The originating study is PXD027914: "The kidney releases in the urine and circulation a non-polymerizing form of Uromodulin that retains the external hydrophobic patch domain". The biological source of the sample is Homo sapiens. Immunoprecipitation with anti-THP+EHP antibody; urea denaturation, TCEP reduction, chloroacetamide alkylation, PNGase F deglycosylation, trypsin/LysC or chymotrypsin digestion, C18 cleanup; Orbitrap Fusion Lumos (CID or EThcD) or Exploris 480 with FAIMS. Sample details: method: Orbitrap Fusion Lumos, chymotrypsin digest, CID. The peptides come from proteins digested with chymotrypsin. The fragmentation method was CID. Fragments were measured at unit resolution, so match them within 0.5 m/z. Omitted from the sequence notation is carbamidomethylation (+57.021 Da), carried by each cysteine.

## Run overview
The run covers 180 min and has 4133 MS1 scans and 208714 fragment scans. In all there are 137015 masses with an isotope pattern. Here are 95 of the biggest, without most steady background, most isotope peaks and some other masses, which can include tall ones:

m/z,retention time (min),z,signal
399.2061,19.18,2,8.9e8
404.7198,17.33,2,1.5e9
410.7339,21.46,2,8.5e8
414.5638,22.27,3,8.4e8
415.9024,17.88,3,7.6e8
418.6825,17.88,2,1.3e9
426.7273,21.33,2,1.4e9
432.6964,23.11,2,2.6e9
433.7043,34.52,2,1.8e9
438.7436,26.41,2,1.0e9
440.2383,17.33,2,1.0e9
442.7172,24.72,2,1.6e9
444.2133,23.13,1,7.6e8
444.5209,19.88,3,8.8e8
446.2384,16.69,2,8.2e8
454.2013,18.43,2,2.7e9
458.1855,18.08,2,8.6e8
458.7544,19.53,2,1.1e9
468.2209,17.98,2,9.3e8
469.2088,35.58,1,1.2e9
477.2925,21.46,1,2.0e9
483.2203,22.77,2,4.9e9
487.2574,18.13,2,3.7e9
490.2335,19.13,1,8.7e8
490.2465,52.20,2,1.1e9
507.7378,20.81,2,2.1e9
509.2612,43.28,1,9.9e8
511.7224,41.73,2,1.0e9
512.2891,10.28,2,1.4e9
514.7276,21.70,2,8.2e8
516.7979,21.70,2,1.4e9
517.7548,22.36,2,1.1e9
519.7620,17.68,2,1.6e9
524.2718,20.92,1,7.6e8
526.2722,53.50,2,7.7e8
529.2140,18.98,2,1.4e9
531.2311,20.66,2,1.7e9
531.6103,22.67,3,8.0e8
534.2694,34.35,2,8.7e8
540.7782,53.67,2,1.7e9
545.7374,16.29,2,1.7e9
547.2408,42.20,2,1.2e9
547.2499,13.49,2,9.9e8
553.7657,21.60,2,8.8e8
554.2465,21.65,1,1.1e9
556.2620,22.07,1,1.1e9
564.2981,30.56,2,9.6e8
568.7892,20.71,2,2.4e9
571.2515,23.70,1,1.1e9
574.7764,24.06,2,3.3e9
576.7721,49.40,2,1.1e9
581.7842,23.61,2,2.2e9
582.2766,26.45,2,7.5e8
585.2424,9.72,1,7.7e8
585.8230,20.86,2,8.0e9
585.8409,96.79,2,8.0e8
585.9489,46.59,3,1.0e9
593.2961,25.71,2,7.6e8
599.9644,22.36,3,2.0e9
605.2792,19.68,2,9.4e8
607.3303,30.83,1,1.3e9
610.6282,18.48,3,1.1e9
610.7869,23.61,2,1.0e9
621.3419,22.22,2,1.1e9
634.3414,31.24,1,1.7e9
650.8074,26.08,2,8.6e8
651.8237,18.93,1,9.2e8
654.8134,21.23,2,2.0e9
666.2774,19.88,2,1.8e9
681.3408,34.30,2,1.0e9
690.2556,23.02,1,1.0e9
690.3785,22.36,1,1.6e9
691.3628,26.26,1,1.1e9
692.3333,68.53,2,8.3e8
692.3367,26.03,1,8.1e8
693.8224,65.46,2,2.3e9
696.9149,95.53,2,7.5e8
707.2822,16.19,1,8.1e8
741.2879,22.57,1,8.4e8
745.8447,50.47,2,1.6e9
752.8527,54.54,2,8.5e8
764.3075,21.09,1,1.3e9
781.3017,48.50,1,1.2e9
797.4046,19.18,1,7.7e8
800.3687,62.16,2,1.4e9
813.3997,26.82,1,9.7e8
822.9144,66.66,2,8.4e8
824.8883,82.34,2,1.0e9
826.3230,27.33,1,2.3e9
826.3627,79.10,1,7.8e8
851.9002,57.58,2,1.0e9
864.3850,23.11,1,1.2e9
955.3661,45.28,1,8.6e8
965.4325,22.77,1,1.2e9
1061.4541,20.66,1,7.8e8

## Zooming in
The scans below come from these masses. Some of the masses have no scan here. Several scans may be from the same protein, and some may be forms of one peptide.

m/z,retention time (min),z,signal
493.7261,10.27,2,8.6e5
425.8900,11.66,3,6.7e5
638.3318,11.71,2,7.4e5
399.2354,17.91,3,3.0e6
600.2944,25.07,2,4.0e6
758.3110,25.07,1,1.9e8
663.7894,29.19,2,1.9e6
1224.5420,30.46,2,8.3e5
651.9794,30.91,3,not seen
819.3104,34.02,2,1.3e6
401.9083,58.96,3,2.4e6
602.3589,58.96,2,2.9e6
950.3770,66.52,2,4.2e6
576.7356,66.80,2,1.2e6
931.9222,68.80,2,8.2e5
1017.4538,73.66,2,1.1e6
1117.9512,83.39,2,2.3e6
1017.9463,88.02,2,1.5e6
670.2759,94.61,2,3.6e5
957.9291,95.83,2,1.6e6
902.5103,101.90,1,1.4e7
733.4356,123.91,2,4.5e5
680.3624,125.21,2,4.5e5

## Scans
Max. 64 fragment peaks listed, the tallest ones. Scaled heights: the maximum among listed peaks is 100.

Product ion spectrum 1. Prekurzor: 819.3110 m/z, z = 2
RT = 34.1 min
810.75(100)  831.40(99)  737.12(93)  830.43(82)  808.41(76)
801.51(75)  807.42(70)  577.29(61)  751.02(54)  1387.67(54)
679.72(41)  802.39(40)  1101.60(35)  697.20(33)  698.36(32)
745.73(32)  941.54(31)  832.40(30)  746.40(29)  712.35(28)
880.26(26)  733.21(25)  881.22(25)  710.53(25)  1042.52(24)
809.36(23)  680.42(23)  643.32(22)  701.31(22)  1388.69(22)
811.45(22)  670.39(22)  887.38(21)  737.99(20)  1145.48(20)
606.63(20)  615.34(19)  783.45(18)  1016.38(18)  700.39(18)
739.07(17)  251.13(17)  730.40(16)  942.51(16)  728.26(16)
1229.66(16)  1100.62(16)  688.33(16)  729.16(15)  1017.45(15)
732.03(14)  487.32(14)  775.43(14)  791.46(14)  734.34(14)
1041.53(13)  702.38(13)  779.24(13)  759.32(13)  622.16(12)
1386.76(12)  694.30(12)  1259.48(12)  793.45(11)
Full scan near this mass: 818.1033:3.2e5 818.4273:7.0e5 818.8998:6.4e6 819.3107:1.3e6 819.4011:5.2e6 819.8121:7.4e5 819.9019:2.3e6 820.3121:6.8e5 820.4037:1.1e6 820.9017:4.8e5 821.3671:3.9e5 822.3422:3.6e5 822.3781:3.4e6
Annotated peaks: y5 at 622.16, y6 +E at 751.02, b6 at 701.31, b7 +W at 887.38, b8 +E at 1016.38, b9 +E at 1145.48, b10 +N at 1259.48, b12^2 +CA at 745.73, y6-H2O at 733.21, prec-H2O^2 at 810.75, b6+i at 702.38, y6-H2O+i at 734.34, b8+i at 1017.45
First choice: DRDADQWEENCAE
Certainty: high
Protein: Fibrinogen alpha chain (FGA, P02671)

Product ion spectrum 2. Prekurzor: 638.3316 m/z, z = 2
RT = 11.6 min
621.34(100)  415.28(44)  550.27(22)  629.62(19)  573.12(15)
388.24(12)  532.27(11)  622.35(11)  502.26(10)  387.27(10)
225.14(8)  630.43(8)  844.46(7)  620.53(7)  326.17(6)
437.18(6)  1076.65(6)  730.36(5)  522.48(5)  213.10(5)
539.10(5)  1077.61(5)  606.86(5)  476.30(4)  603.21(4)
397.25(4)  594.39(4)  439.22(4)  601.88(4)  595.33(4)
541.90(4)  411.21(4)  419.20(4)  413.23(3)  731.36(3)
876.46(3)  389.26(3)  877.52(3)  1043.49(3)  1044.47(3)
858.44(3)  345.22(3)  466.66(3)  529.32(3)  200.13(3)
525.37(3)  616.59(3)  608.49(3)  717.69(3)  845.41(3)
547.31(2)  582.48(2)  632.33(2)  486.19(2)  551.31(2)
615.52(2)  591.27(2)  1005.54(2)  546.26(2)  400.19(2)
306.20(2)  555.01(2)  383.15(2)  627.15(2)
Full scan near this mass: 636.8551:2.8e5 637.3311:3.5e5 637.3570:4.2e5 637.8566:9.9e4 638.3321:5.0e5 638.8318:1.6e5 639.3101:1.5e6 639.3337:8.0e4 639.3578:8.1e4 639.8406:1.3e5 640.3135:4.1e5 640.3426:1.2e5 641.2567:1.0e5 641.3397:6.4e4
Annotated peaks: y5 at 546.26, y8 +SKD at 876.46, y9 +E at 1005.54, y10 +A at 1076.65, b2 +AQ at 200.13, b7 at 730.36, b10 +QGK at 1043.49, b11^2 +T at 573.12, y5-NH3 at 529.32, b4-NH3 at 383.15, prec-H2O^2 at 629.62, b7+i at 731.36, y10+i at 1077.61
First choice: AQAESKDQGKTL
Certainty: high
Protein: 2-aminomuconic semialdehyde dehydrogenase (ALDH8A1, Q9H2A2)

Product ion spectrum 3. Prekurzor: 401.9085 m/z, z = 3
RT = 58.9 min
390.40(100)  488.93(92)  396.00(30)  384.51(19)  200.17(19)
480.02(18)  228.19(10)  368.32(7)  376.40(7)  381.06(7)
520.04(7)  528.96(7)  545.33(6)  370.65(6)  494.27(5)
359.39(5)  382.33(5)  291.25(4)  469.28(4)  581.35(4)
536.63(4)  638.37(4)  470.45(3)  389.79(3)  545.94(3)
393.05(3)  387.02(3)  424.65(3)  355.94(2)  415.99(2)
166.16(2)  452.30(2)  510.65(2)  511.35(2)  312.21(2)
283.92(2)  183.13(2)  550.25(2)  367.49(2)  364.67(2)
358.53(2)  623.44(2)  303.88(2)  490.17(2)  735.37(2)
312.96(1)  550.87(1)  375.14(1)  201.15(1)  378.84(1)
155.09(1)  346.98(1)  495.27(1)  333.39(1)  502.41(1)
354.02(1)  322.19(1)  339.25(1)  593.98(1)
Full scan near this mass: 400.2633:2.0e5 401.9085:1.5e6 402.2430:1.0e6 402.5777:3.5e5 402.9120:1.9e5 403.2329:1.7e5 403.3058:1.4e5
Annotated peaks: y1 +F at 166.16, y4 +SKI at 494.27, y5 +S at 581.35, y5^2 at 291.25, y6 +G at 638.37, y7^2 +P at 368.32, y9^2 +KL at 488.93, y10^2 +I at 545.33, b2 +NI at 228.19, b4 +KL at 469.28, b7^2 +PGS at 355.94, b10^2 +SKI at 520.04, y9-H2O^2 at 480.02, b4-NH3 at 452.30, b8-H2O^2 at 390.40, a2 at 200.17, prec-H2O^3 at 396.00, y4+i at 495.27
First choice: NIKLPGSSKIF
Certainty: high
Protein: Fibrinogen alpha chain (FGA, P02671)

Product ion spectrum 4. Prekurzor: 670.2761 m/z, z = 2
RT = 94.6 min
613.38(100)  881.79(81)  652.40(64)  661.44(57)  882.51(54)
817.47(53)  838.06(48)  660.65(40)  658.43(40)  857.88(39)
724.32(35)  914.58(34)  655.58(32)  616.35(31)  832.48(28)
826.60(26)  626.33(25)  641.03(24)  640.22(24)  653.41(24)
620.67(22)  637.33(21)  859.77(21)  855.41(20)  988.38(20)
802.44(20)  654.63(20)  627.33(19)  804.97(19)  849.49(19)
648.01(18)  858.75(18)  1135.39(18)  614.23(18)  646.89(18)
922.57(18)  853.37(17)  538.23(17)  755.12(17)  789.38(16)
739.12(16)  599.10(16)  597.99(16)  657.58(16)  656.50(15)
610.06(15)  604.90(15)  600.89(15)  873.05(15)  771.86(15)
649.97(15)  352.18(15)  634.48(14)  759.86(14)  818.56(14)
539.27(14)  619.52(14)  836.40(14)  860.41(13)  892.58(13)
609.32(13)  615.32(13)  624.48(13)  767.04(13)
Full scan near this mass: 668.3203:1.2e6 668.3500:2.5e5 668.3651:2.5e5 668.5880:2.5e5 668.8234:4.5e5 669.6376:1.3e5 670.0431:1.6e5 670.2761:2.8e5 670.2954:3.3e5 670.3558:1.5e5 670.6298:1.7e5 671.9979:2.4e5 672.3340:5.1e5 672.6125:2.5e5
Annotated peaks: y2 +FW at 352.18, y4 +GE at 538.23, y6 +GE at 724.32, y7 +E at 853.37, b6 at 616.35, b8 +GE at 802.44, b10 +GE at 988.38, b11 +F at 1135.39, prec-H2O^2 at 661.44
First choice: GSLNDEGEGEFW
Certainty: high
Protein: Fibrinogen alpha chain (FGA, P02671)

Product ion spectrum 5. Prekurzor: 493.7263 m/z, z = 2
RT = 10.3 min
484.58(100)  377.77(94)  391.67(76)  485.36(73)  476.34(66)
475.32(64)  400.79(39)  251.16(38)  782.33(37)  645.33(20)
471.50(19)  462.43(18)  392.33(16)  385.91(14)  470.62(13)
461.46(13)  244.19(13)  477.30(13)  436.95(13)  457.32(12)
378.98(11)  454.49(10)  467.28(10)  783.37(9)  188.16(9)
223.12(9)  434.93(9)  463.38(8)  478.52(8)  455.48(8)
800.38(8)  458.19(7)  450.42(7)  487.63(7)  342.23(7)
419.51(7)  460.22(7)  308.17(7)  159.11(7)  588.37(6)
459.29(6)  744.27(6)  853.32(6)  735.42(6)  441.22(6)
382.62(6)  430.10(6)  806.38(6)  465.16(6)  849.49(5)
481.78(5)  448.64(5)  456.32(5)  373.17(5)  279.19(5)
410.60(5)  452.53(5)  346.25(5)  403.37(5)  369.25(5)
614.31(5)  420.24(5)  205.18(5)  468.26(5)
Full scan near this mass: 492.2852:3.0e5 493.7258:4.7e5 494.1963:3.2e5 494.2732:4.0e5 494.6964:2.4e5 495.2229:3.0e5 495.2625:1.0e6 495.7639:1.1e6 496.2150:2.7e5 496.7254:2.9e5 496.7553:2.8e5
Annotated peaks: y1 +W at 205.18, y2 +H at 342.23, y5^2 +SAG at 279.19, y6 +G at 614.31, y7^2 +R at 385.91, b3 +SER at 373.17, b4 +G at 430.10, b6 +SA at 588.37, b7 +G at 645.33, b8 +H at 782.33, b8^2 at 391.67, prec-H2O^2 at 484.58, imm(W) at 159.11, b8+i at 783.37
First choice: SERGSAGHW
Certainty: high
Protein: Fibrinogen alpha chain (FGA, P02671)

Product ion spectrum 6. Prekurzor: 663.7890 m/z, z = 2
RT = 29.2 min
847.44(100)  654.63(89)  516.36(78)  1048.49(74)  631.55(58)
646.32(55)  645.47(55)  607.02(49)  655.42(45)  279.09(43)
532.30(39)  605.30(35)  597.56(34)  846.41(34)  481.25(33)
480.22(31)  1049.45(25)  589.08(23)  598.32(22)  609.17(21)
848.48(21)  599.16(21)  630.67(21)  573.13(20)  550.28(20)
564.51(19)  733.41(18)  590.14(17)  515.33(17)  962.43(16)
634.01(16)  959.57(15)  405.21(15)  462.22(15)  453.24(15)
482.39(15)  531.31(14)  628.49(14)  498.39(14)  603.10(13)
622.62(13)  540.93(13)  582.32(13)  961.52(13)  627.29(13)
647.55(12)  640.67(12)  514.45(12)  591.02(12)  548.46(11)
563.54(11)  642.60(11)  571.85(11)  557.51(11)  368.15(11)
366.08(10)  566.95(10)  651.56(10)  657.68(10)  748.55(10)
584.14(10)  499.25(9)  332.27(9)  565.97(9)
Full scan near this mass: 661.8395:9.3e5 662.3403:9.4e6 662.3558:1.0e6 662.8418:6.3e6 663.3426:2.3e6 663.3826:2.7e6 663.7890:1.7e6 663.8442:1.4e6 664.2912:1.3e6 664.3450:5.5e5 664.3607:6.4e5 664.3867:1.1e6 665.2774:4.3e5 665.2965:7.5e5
Annotated peaks: y2 +PY at 279.09, y3 +S at 366.08, y7 at 847.44, y8 +D at 962.43, y10^2 +SY at 607.02, b7 at 733.41, b9 +NN at 961.52, b9^2 at 481.25, b10 +S at 1048.49, b5-H2O or y4-H2O at 462.22, y4 or b5 at 480.22, prec-H2O^2 at 654.63, y7+i at 848.48, b10+i at 1049.45
First choice: GGSYDPRNNSPY
Certainty: high
Protein: Fibrinogen alpha chain (FGA, P02671)

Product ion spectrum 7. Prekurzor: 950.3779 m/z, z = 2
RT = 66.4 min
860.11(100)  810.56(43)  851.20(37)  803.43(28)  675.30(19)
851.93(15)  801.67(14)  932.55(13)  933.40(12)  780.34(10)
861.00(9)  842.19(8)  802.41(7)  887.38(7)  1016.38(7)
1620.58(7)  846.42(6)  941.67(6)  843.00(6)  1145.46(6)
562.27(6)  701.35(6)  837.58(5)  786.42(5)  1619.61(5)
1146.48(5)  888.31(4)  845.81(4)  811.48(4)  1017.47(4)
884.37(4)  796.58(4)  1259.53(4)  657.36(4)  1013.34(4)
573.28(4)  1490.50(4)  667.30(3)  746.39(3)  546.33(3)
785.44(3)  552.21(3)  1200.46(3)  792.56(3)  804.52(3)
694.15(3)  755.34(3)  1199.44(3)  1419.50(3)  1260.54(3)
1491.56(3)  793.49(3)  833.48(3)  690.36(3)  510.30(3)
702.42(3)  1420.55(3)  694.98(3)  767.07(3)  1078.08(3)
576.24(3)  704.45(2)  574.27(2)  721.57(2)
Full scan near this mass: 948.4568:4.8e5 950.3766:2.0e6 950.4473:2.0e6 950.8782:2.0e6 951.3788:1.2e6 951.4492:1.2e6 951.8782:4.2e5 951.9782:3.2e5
Compared with scan 1, the neutral mass is about 262.13 Da heavier. Recurring here: that scan's b6, b7, b8, b9 and b10. Moved by the same mass: that scan's y5 to 884.37 (y7 here), y6 to 1013.34 (y8 here).
Annotated peaks: y6 at 755.34, y7 +E at 884.37, y8 +E at 1013.34, y9 +W at 1199.44, b5 at 573.28, b6 +Q at 701.35, b7 +W at 887.38, b8 +E at 1016.38, b9 +E at 1145.46, b10 +N at 1259.53, b11 +C at 1419.50, b12 +A at 1490.50, b13 +E at 1619.61, b13^2 at 810.56, b14^2 +V at 860.11, b6+i at 702.42, b7+i at 888.31, b8+i at 1017.47, b9+i at 1146.48, b10+i at 1260.54, b11+i at 1420.55, b12+i at 1491.56
First choice: DRDADQWEENCAEVY
Certainty: high
Protein: Fibrinogen alpha chain (FGA, P02671)

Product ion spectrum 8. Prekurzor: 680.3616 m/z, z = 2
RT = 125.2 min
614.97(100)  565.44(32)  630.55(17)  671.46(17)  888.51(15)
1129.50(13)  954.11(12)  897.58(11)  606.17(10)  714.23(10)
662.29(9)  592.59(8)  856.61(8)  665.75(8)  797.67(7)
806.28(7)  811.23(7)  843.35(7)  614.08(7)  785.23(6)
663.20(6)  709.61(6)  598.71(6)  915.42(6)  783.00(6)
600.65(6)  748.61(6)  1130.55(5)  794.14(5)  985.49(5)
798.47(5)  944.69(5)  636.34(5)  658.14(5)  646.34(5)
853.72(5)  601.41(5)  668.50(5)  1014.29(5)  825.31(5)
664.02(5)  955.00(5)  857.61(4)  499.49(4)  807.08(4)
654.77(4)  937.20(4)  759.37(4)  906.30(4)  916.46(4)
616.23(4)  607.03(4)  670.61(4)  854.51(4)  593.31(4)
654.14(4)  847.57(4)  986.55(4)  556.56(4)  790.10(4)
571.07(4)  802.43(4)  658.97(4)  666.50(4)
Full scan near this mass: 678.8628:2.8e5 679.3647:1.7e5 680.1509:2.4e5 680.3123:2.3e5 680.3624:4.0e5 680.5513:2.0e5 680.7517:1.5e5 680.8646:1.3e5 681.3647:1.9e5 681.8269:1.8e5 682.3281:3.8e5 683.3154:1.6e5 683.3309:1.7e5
Annotated peaks: y6 at 646.34, y7 +L at 759.37, y8 +E at 888.51, y9 +P at 985.49, b6 at 714.23, b7 +E at 843.35, b10 +TNA at 1129.50, b7-H2O at 825.31, prec-H2O^2 at 671.46, y9+i at 986.55, b10+i at 1130.55
First choice: QVFPELETNAVL
Certainty: fairly high
Protein: Exostosin-like 2 (EXTL2, Q9UBQ6)

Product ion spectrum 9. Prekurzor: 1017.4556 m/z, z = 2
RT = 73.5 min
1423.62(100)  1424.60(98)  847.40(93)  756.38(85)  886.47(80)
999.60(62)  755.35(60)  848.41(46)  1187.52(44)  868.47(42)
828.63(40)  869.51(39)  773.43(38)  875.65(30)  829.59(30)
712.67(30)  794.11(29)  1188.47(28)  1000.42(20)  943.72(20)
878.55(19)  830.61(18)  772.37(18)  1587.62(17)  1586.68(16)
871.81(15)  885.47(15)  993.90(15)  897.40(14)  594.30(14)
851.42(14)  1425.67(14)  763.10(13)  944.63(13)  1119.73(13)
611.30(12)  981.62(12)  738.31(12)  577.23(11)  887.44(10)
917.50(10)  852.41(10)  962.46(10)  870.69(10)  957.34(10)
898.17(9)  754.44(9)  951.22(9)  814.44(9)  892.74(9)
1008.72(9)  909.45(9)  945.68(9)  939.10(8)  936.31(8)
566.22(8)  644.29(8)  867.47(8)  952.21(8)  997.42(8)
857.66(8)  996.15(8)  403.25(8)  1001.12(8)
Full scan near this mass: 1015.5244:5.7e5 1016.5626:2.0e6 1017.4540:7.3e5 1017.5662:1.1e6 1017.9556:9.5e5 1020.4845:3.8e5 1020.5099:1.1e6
Annotated peaks: y7 at 847.40, y8 +D at 962.46, y13 at 1423.62, y14 +Y at 1586.68, y14^2 at 794.11, y15^2 +Y at 875.65, b5 at 611.30, b9 at 909.45, b11 +YD at 1187.52, b16^2 at 878.55, y5-NH3 at 577.23, y5 or b5-NH3 at 594.30, prec-H2O^2 at 1008.72, y7+i at 848.41, b11+i at 1188.47, y13+i at 1424.60, y14+i at 1587.62
First choice: NGIYYPGGSYDPRNNSPY
Certainty: fairly high
Protein: Fibrinogen alpha chain (FGA, P02671)

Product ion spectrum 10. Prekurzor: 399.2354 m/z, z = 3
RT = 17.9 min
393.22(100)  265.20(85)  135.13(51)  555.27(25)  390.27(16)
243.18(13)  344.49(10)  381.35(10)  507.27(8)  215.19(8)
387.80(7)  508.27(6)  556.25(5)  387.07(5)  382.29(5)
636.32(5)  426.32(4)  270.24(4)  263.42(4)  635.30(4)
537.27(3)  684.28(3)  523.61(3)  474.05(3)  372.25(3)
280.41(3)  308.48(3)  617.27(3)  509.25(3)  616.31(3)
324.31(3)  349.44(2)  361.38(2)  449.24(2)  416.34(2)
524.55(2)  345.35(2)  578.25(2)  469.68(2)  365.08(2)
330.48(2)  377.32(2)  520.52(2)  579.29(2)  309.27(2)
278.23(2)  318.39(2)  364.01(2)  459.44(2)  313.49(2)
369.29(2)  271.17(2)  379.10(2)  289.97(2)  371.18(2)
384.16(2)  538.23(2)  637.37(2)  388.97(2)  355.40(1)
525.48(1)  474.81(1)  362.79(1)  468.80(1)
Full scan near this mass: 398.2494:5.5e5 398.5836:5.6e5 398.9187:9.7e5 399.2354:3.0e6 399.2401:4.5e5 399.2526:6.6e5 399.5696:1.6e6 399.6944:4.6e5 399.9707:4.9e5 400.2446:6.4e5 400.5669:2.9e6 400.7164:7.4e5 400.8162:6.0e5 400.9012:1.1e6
Annotated peaks: no ion series assigned
First choice: none found

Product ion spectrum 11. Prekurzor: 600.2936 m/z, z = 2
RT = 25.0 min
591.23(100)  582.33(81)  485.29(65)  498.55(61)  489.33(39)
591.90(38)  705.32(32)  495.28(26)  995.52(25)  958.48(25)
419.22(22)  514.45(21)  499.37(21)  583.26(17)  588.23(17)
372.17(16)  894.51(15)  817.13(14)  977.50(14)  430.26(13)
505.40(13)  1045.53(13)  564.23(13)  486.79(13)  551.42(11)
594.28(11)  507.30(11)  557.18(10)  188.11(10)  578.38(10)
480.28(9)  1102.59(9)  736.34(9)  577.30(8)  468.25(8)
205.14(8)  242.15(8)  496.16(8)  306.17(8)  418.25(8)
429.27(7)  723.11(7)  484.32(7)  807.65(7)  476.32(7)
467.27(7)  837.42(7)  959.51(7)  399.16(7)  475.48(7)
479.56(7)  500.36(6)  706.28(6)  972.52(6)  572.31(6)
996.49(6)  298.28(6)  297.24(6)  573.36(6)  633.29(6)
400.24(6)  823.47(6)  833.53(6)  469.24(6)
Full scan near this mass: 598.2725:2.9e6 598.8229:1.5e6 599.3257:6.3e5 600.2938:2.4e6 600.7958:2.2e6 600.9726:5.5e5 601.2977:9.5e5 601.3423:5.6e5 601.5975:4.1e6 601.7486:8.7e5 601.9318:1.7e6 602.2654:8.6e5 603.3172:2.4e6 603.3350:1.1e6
Annotated peaks: y1 +W at 205.14, y2 +T at 306.17, y7 at 705.32, y9 +PR at 958.48, y10 +S at 1045.53, y11 +G at 1102.59, b3 +PGS at 242.15, b5 +PR at 495.28, b8 +PGS at 736.34, b9 +T at 837.42, b9^2 at 419.22, b10 +G at 894.51, b11 +T at 995.52, b11^2 at 498.55, y1-NH3 at 188.11, y10-H2O^2 at 514.45, b11-H2O at 977.50, a5 at 467.27, prec-H2O^2 at 591.23, b5+i at 496.16, y7+i at 706.28, y9+i at 959.51, b11+i at 996.49
First choice: PGSPRPGSTGTW
Certainty: high
Protein: Fibrinogen alpha chain (FGA, P02671)

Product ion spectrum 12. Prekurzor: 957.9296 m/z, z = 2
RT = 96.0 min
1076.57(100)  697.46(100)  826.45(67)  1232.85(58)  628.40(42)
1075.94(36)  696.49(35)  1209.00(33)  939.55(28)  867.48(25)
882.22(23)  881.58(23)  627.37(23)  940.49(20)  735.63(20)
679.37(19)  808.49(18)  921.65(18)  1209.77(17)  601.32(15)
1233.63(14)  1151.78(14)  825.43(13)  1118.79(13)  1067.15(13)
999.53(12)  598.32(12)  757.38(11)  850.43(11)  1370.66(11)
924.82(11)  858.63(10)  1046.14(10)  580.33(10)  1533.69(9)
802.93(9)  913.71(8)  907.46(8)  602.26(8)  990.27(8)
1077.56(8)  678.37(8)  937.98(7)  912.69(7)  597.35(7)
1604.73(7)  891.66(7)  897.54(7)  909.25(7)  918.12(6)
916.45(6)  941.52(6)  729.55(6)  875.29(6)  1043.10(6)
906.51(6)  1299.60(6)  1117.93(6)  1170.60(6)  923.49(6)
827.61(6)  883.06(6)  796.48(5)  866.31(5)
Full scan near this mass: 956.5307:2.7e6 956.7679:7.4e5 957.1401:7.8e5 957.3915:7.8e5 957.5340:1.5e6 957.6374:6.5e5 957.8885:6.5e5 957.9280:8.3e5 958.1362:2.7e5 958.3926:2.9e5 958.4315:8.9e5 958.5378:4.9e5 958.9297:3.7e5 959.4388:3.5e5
Annotated peaks: y8 at 916.45, b5 at 627.37, b8 +DWA at 999.53, b10 +GN at 1170.60, b11 +E at 1299.60, b12 +A at 1370.66, b13 +Y at 1533.69, b14 +A at 1604.73, b14^2 at 802.93, b15^2 +E at 867.48, y5-H2O at 598.32
First choice: RVELEDWAGNEAYAEY
Certainty: fairly high
Protein: Fibrinogen alpha chain (FGA, P02671)

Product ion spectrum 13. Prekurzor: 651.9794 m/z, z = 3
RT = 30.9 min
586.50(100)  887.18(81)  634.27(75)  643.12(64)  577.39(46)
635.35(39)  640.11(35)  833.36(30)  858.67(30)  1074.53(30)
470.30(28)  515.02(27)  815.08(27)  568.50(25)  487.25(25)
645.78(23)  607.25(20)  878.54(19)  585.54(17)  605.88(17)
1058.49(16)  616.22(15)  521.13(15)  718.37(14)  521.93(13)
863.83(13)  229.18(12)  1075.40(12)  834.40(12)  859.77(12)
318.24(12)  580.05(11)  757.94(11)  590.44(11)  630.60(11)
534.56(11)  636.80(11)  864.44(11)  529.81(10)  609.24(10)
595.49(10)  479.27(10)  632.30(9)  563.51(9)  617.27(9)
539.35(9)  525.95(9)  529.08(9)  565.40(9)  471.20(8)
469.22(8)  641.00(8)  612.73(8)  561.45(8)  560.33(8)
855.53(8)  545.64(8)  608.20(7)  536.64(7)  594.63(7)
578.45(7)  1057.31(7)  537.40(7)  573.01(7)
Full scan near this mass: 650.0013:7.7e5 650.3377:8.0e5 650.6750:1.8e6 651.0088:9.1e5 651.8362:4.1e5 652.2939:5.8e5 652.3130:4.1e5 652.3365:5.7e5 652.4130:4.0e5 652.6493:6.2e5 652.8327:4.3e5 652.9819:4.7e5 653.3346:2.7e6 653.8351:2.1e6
Annotated peaks: y15^2 at 863.83, b11^2 at 643.12, b13^2 +ET at 757.94, b14^2 +N at 815.08, b15^2 +S at 858.67, b15^3 at 573.01, b16^2 +G at 887.18
First choice: VKPVNM(+15.99)DNLEKETNSGY
Certainty: high
Protein: Exostosin-like 2 (EXTL2, Q9UBQ6)

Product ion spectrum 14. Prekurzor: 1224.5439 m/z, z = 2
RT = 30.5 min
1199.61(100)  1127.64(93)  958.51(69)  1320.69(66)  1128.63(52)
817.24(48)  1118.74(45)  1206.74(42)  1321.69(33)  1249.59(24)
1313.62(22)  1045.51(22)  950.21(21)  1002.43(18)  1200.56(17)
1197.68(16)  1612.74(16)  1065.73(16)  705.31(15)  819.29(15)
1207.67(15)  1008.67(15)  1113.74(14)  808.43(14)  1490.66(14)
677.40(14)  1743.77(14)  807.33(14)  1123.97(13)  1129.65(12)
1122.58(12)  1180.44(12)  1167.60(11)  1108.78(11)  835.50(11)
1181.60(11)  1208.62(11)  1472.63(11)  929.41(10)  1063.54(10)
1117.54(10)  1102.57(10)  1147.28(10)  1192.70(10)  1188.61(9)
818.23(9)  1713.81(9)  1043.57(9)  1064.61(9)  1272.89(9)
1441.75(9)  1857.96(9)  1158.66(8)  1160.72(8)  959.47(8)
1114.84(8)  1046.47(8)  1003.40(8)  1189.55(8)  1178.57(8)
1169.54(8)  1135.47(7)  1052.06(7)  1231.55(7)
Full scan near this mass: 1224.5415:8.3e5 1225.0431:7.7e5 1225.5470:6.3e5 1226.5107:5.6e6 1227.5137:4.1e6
Against scan 11, this peptide measures about 1248.50 Da heavier. The peaks in common include scan 11's y7, y9, y10 and y11. Moved by the same mass, divided by the ion's charge: that scan's b3 to 1490.66 (b17 here), b5 to 1743.77 (b19 here), b11^2 to 1122.58 (b25^2 here).
Annotated peaks: y7 at 705.31, y9 +PR at 958.51, y10 +S at 1045.51, y11 +G at 1102.57, y12 +P at 1199.61, y13 +N at 1313.62, y14 +Q at 1441.75, y16 +GN at 1612.74, y17 +T at 1713.81, y19 +GS at 1857.96, y19^2 at 929.41, y21^2 +GT at 1008.67, y22^2 +S at 1052.06, y24^2 +GS at 1123.97, y25^2 +S at 1167.60, b13 at 1135.47, b14 +N at 1249.59, b17 +PGS at 1490.66, b19 +PR at 1743.77, b25^2 at 1122.58, b10-NH3 at 819.29, b13-H2O at 1117.54, b14-H2O at 1231.55, b17-H2O at 1472.63, a10 at 808.43, y9+i at 959.47, y10+i at 1046.47, y12+i at 1200.56
First choice: NSGSSGTGSTGNQNPGSPRPGSTGTW
Certainty: high
Protein: Fibrinogen alpha chain (FGA, P02671)

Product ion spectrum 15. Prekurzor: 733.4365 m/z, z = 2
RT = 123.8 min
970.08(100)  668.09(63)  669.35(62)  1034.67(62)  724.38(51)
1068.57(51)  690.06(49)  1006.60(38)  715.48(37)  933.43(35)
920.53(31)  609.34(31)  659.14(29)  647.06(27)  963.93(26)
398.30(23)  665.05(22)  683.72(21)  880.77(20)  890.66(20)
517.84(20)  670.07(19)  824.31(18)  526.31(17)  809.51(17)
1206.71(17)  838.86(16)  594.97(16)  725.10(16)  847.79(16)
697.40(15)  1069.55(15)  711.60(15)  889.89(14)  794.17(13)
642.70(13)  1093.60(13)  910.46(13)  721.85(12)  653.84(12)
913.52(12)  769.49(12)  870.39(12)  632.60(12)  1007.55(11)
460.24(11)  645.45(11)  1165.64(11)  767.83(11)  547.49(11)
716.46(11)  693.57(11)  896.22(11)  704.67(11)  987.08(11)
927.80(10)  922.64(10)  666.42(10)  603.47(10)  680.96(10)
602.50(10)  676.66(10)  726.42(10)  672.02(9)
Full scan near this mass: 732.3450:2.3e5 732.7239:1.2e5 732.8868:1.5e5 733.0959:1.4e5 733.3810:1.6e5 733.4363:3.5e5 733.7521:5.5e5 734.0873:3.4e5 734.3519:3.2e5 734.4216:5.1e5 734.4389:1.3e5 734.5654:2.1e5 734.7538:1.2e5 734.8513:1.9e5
Annotated peaks: y5 at 460.24, y8 +PLV at 769.49, y11 +PSD at 1068.57, b4 at 398.30, b7 +PSD at 697.40, b10 +PLV at 1006.60, b11 +S at 1093.60, b12 +I at 1206.71, b14^2 +GA at 668.09, prec-H2O^2 at 724.38, b10+i at 1007.55, y11+i at 1069.55
First choice: KVGIPSDPLVSIGAL
Certainty: high
Protein: 2-aminomuconic semialdehyde dehydrogenase (ALDH8A1, Q9H2A2)

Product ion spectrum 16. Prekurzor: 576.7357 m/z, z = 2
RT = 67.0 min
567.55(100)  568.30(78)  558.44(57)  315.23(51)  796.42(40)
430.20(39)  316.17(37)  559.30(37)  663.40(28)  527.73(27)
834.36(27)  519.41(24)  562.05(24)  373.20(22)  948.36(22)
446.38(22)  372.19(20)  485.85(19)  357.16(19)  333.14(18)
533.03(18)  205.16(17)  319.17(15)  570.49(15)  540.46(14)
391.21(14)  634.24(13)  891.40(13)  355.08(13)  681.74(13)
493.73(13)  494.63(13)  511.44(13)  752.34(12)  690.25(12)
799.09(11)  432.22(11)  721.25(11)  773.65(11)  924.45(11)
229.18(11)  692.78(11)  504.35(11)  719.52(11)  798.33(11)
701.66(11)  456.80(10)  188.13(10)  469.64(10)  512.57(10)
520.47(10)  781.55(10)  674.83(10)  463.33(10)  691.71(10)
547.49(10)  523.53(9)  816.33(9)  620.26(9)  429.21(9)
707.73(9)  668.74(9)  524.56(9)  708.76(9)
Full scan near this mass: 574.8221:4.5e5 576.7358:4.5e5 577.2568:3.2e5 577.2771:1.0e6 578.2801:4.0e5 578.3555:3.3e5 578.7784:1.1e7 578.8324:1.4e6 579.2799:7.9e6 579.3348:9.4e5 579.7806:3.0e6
Annotated peaks: y1 +W at 205.16, y3 +GG at 319.17, y4 +L at 432.22, y5 +S at 519.41, y6 +T at 620.26, b5 at 634.24, b6 +S at 721.25, b7 +L at 834.36, b8 +G at 891.40, b9 +G at 948.36, b7-H2O at 816.33, prec-H2O^2 at 567.55, y5+i at 520.47
First choice: CDQETSLGGW
Certainty: high
Protein: Fibrinogen alpha chain (FGA, P02671)

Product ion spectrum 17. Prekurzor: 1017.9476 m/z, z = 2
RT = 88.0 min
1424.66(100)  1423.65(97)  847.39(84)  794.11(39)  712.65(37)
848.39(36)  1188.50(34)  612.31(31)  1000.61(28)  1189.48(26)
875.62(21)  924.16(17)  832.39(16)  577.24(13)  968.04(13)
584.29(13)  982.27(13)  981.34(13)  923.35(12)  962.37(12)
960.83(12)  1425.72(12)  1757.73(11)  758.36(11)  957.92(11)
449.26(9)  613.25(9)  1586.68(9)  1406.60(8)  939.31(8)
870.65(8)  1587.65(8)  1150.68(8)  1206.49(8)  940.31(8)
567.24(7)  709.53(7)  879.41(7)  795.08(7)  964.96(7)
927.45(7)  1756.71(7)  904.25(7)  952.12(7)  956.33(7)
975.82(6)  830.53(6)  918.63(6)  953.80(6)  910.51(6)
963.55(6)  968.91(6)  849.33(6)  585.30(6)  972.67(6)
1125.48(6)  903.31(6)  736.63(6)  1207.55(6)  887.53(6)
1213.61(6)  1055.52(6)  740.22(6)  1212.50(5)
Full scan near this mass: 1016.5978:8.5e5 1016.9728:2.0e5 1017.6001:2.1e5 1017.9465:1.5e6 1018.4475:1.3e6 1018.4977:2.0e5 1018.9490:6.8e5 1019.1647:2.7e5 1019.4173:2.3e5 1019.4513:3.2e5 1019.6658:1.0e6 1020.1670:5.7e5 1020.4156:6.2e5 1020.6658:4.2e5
Against scan 9, this peptide measures about 0.98 Da heavier. The peaks in common include that scan's y7, y8, y13, y14, y14^2 and y15^2.
Annotated peaks: y7 at 847.39, y8 +D at 962.37, y9 +Y at 1125.48, y10 +S at 1212.50, y13 +PGG at 1423.65, y13^2 at 712.65, y14 +Y at 1586.68, y14^2 at 794.11, y15^2 +Y at 875.62, y17^2 +GI at 960.83, b4 at 449.26, b5 +Y at 612.31, b9 at 910.51, b11 +YD at 1188.50, b16 at 1756.71, b17^2 +P at 927.45, y5-NH3 at 577.24, y7-NH3 at 830.53, y13-NH3 at 1406.60, b10-H2O at 1055.52, b13-NH3 at 1424.66, a5 at 584.29, b5+i at 613.25, y7+i at 848.39, y8+i at 963.55, b11+i at 1189.48, b13-NH3+i at 1425.72, y14+i at 1587.65
First choice: N(+0.98)GIYYPGGSYDPRNNSPY
Certainty: fairly high
Protein: Fibrinogen alpha chain (FGA, P02671)

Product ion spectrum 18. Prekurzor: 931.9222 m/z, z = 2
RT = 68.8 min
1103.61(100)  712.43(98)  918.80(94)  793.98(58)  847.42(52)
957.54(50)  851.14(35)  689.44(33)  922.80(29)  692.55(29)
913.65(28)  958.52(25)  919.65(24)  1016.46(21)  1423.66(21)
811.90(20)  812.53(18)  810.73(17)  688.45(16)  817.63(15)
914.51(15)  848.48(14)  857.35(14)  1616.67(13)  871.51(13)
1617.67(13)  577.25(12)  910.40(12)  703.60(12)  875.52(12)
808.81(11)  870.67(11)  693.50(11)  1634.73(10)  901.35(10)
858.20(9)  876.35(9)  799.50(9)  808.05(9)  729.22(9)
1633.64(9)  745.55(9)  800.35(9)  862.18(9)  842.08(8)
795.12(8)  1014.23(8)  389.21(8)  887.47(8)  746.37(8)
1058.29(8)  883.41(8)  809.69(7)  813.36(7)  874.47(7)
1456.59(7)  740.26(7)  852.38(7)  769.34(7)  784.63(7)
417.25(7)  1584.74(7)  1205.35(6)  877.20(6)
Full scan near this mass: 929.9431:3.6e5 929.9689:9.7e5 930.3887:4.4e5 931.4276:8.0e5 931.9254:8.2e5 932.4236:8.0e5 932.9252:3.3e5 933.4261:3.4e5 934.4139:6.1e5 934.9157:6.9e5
Compared with scan 9, the neutral mass is about 171.07 Da lighter. The peaks in common include scan 9's y7, y13, y14^2 and y15^2. Shifted by that mass: scan 9's b11 to 1016.46 (b9 here).
Annotated peaks: y7 at 847.42, y13 at 1423.66, y13^2 at 712.43, y14^2 +Y at 793.98, y15^2 +Y at 875.52, b8 at 901.35, b9 +D at 1016.46, b12^2 +PRN at 692.55, b14 +NS at 1584.74, b8-H2O at 883.41, y5-NH3 or b5-NH3 at 577.25, prec-H2O^2 at 922.80, y7+i at 848.48
First choice: IYYPGGSYDPRNNSPY
Certainty: fairly high
Protein: Fibrinogen alpha chain (FGA, P02671)

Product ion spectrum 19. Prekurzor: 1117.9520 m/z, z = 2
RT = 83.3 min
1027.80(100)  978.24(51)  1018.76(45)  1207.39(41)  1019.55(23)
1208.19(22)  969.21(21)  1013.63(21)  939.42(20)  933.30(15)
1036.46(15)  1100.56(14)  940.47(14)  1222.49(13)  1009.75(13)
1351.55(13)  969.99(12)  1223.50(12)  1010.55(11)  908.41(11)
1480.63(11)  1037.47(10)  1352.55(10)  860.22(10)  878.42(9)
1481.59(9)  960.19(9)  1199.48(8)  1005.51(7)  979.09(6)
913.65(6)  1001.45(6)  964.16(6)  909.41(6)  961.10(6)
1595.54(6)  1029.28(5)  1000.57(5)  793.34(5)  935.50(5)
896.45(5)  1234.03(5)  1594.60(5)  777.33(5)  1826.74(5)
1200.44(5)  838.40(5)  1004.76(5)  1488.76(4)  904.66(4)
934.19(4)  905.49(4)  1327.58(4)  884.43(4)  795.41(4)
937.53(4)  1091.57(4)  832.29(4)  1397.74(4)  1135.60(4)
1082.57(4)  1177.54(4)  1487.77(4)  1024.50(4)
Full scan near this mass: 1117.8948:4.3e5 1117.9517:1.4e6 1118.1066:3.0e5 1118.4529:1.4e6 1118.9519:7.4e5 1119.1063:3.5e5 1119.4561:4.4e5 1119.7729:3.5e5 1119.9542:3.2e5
Relative to scan 7, this peptide measures about 335.15 Da heavier. The peaks in common include that scan's y7 and y9. Moved by the same mass: that scan's b5 to 908.41 (b8 here), b6 to 1036.46 (b9 here), b7 to 1222.49 (b10 here), b8 to 1351.55 (b11 here), b9 to 1480.63 (b12 here).
Annotated peaks: y7 at 884.43, y9 +WE at 1199.48, y10 +Q at 1327.58, b7 at 793.34, b8 +D at 908.41, b9 +Q at 1036.46, b10 +W at 1222.49, b11 +E at 1351.55, b12 +E at 1480.63, b13 +N at 1594.60, b16^2 +CAE at 978.24, b17^2 +V at 1027.80, b8+i at 909.41, b9+i at 1037.47, y9+i at 1200.44, b10+i at 1223.50, b11+i at 1352.55, b12+i at 1481.59, b13+i at 1595.54
First choice: STFDRDADQWEENCAEVY
Certainty: high
Protein: Fibrinogen alpha chain (FGA, P02671)

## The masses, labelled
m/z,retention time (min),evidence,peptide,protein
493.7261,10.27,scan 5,SERGSAGHW,FGA
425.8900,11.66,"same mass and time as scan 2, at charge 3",AQAESKDQGKTL,ALDH8A1
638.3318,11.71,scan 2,AQAESKDQGKTL,ALDH8A1
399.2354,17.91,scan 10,unknown,-
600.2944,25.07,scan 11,PGSPRPGSTGTW,FGA
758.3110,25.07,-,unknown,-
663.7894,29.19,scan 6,GGSYDPRNNSPY,FGA
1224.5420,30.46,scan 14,NSGSSGTGSTGNQNPGSPRPGSTGTW,FGA
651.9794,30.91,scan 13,VKPVNM(+15.99)DNLEKETNSGY,EXTL2
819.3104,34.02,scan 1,DRDADQWEENCAE,FGA
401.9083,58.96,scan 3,NIKLPGSSKIF,FGA
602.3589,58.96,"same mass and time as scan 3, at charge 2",NIKLPGSSKIF,FGA
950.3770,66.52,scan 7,DRDADQWEENCAEVY,FGA
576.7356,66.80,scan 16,CDQETSLGGW,FGA
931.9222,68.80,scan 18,IYYPGGSYDPRNNSPY,FGA
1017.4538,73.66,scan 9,NGIYYPGGSYDPRNNSPY,FGA
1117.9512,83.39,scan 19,STFDRDADQWEENCAEVY,FGA
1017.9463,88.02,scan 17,N(+0.98)GIYYPGGSYDPRNNSPY,FGA
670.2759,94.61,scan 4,GSLNDEGEGEFW,FGA
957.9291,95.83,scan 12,RVELEDWAGNEAYAEY,FGA
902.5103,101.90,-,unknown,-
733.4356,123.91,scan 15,KVGIPSDPLVSIGAL,ALDH8A1
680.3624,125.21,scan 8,QVFPELETNAVL,EXTL2

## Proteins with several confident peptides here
- Scans 1, 3, 4, 5, 6, 7, 9, 11, 12, 14, 16, 17, 18 and 19: 13 peptides of Fibrinogen alpha chain (FGA, P02671). These scans cover residues 335-360, 365-373, 649-659, 663-672, 697-708, 725-740, 786-803 and 818-835 of its 866 residues.
- Scans 2 and 15: 2 peptides of 2-aminomuconic semialdehyde dehydrogenase (ALDH8A1, Q9H2A2). These scans cover residues 88-99 and 315-329 of its 487 residues.
- Scans 8 and 13: 2 peptides of Exostosin-like 2 (EXTL2, Q9UBQ6). These scans cover residues 136-147 and 264-280 of its 330 residues.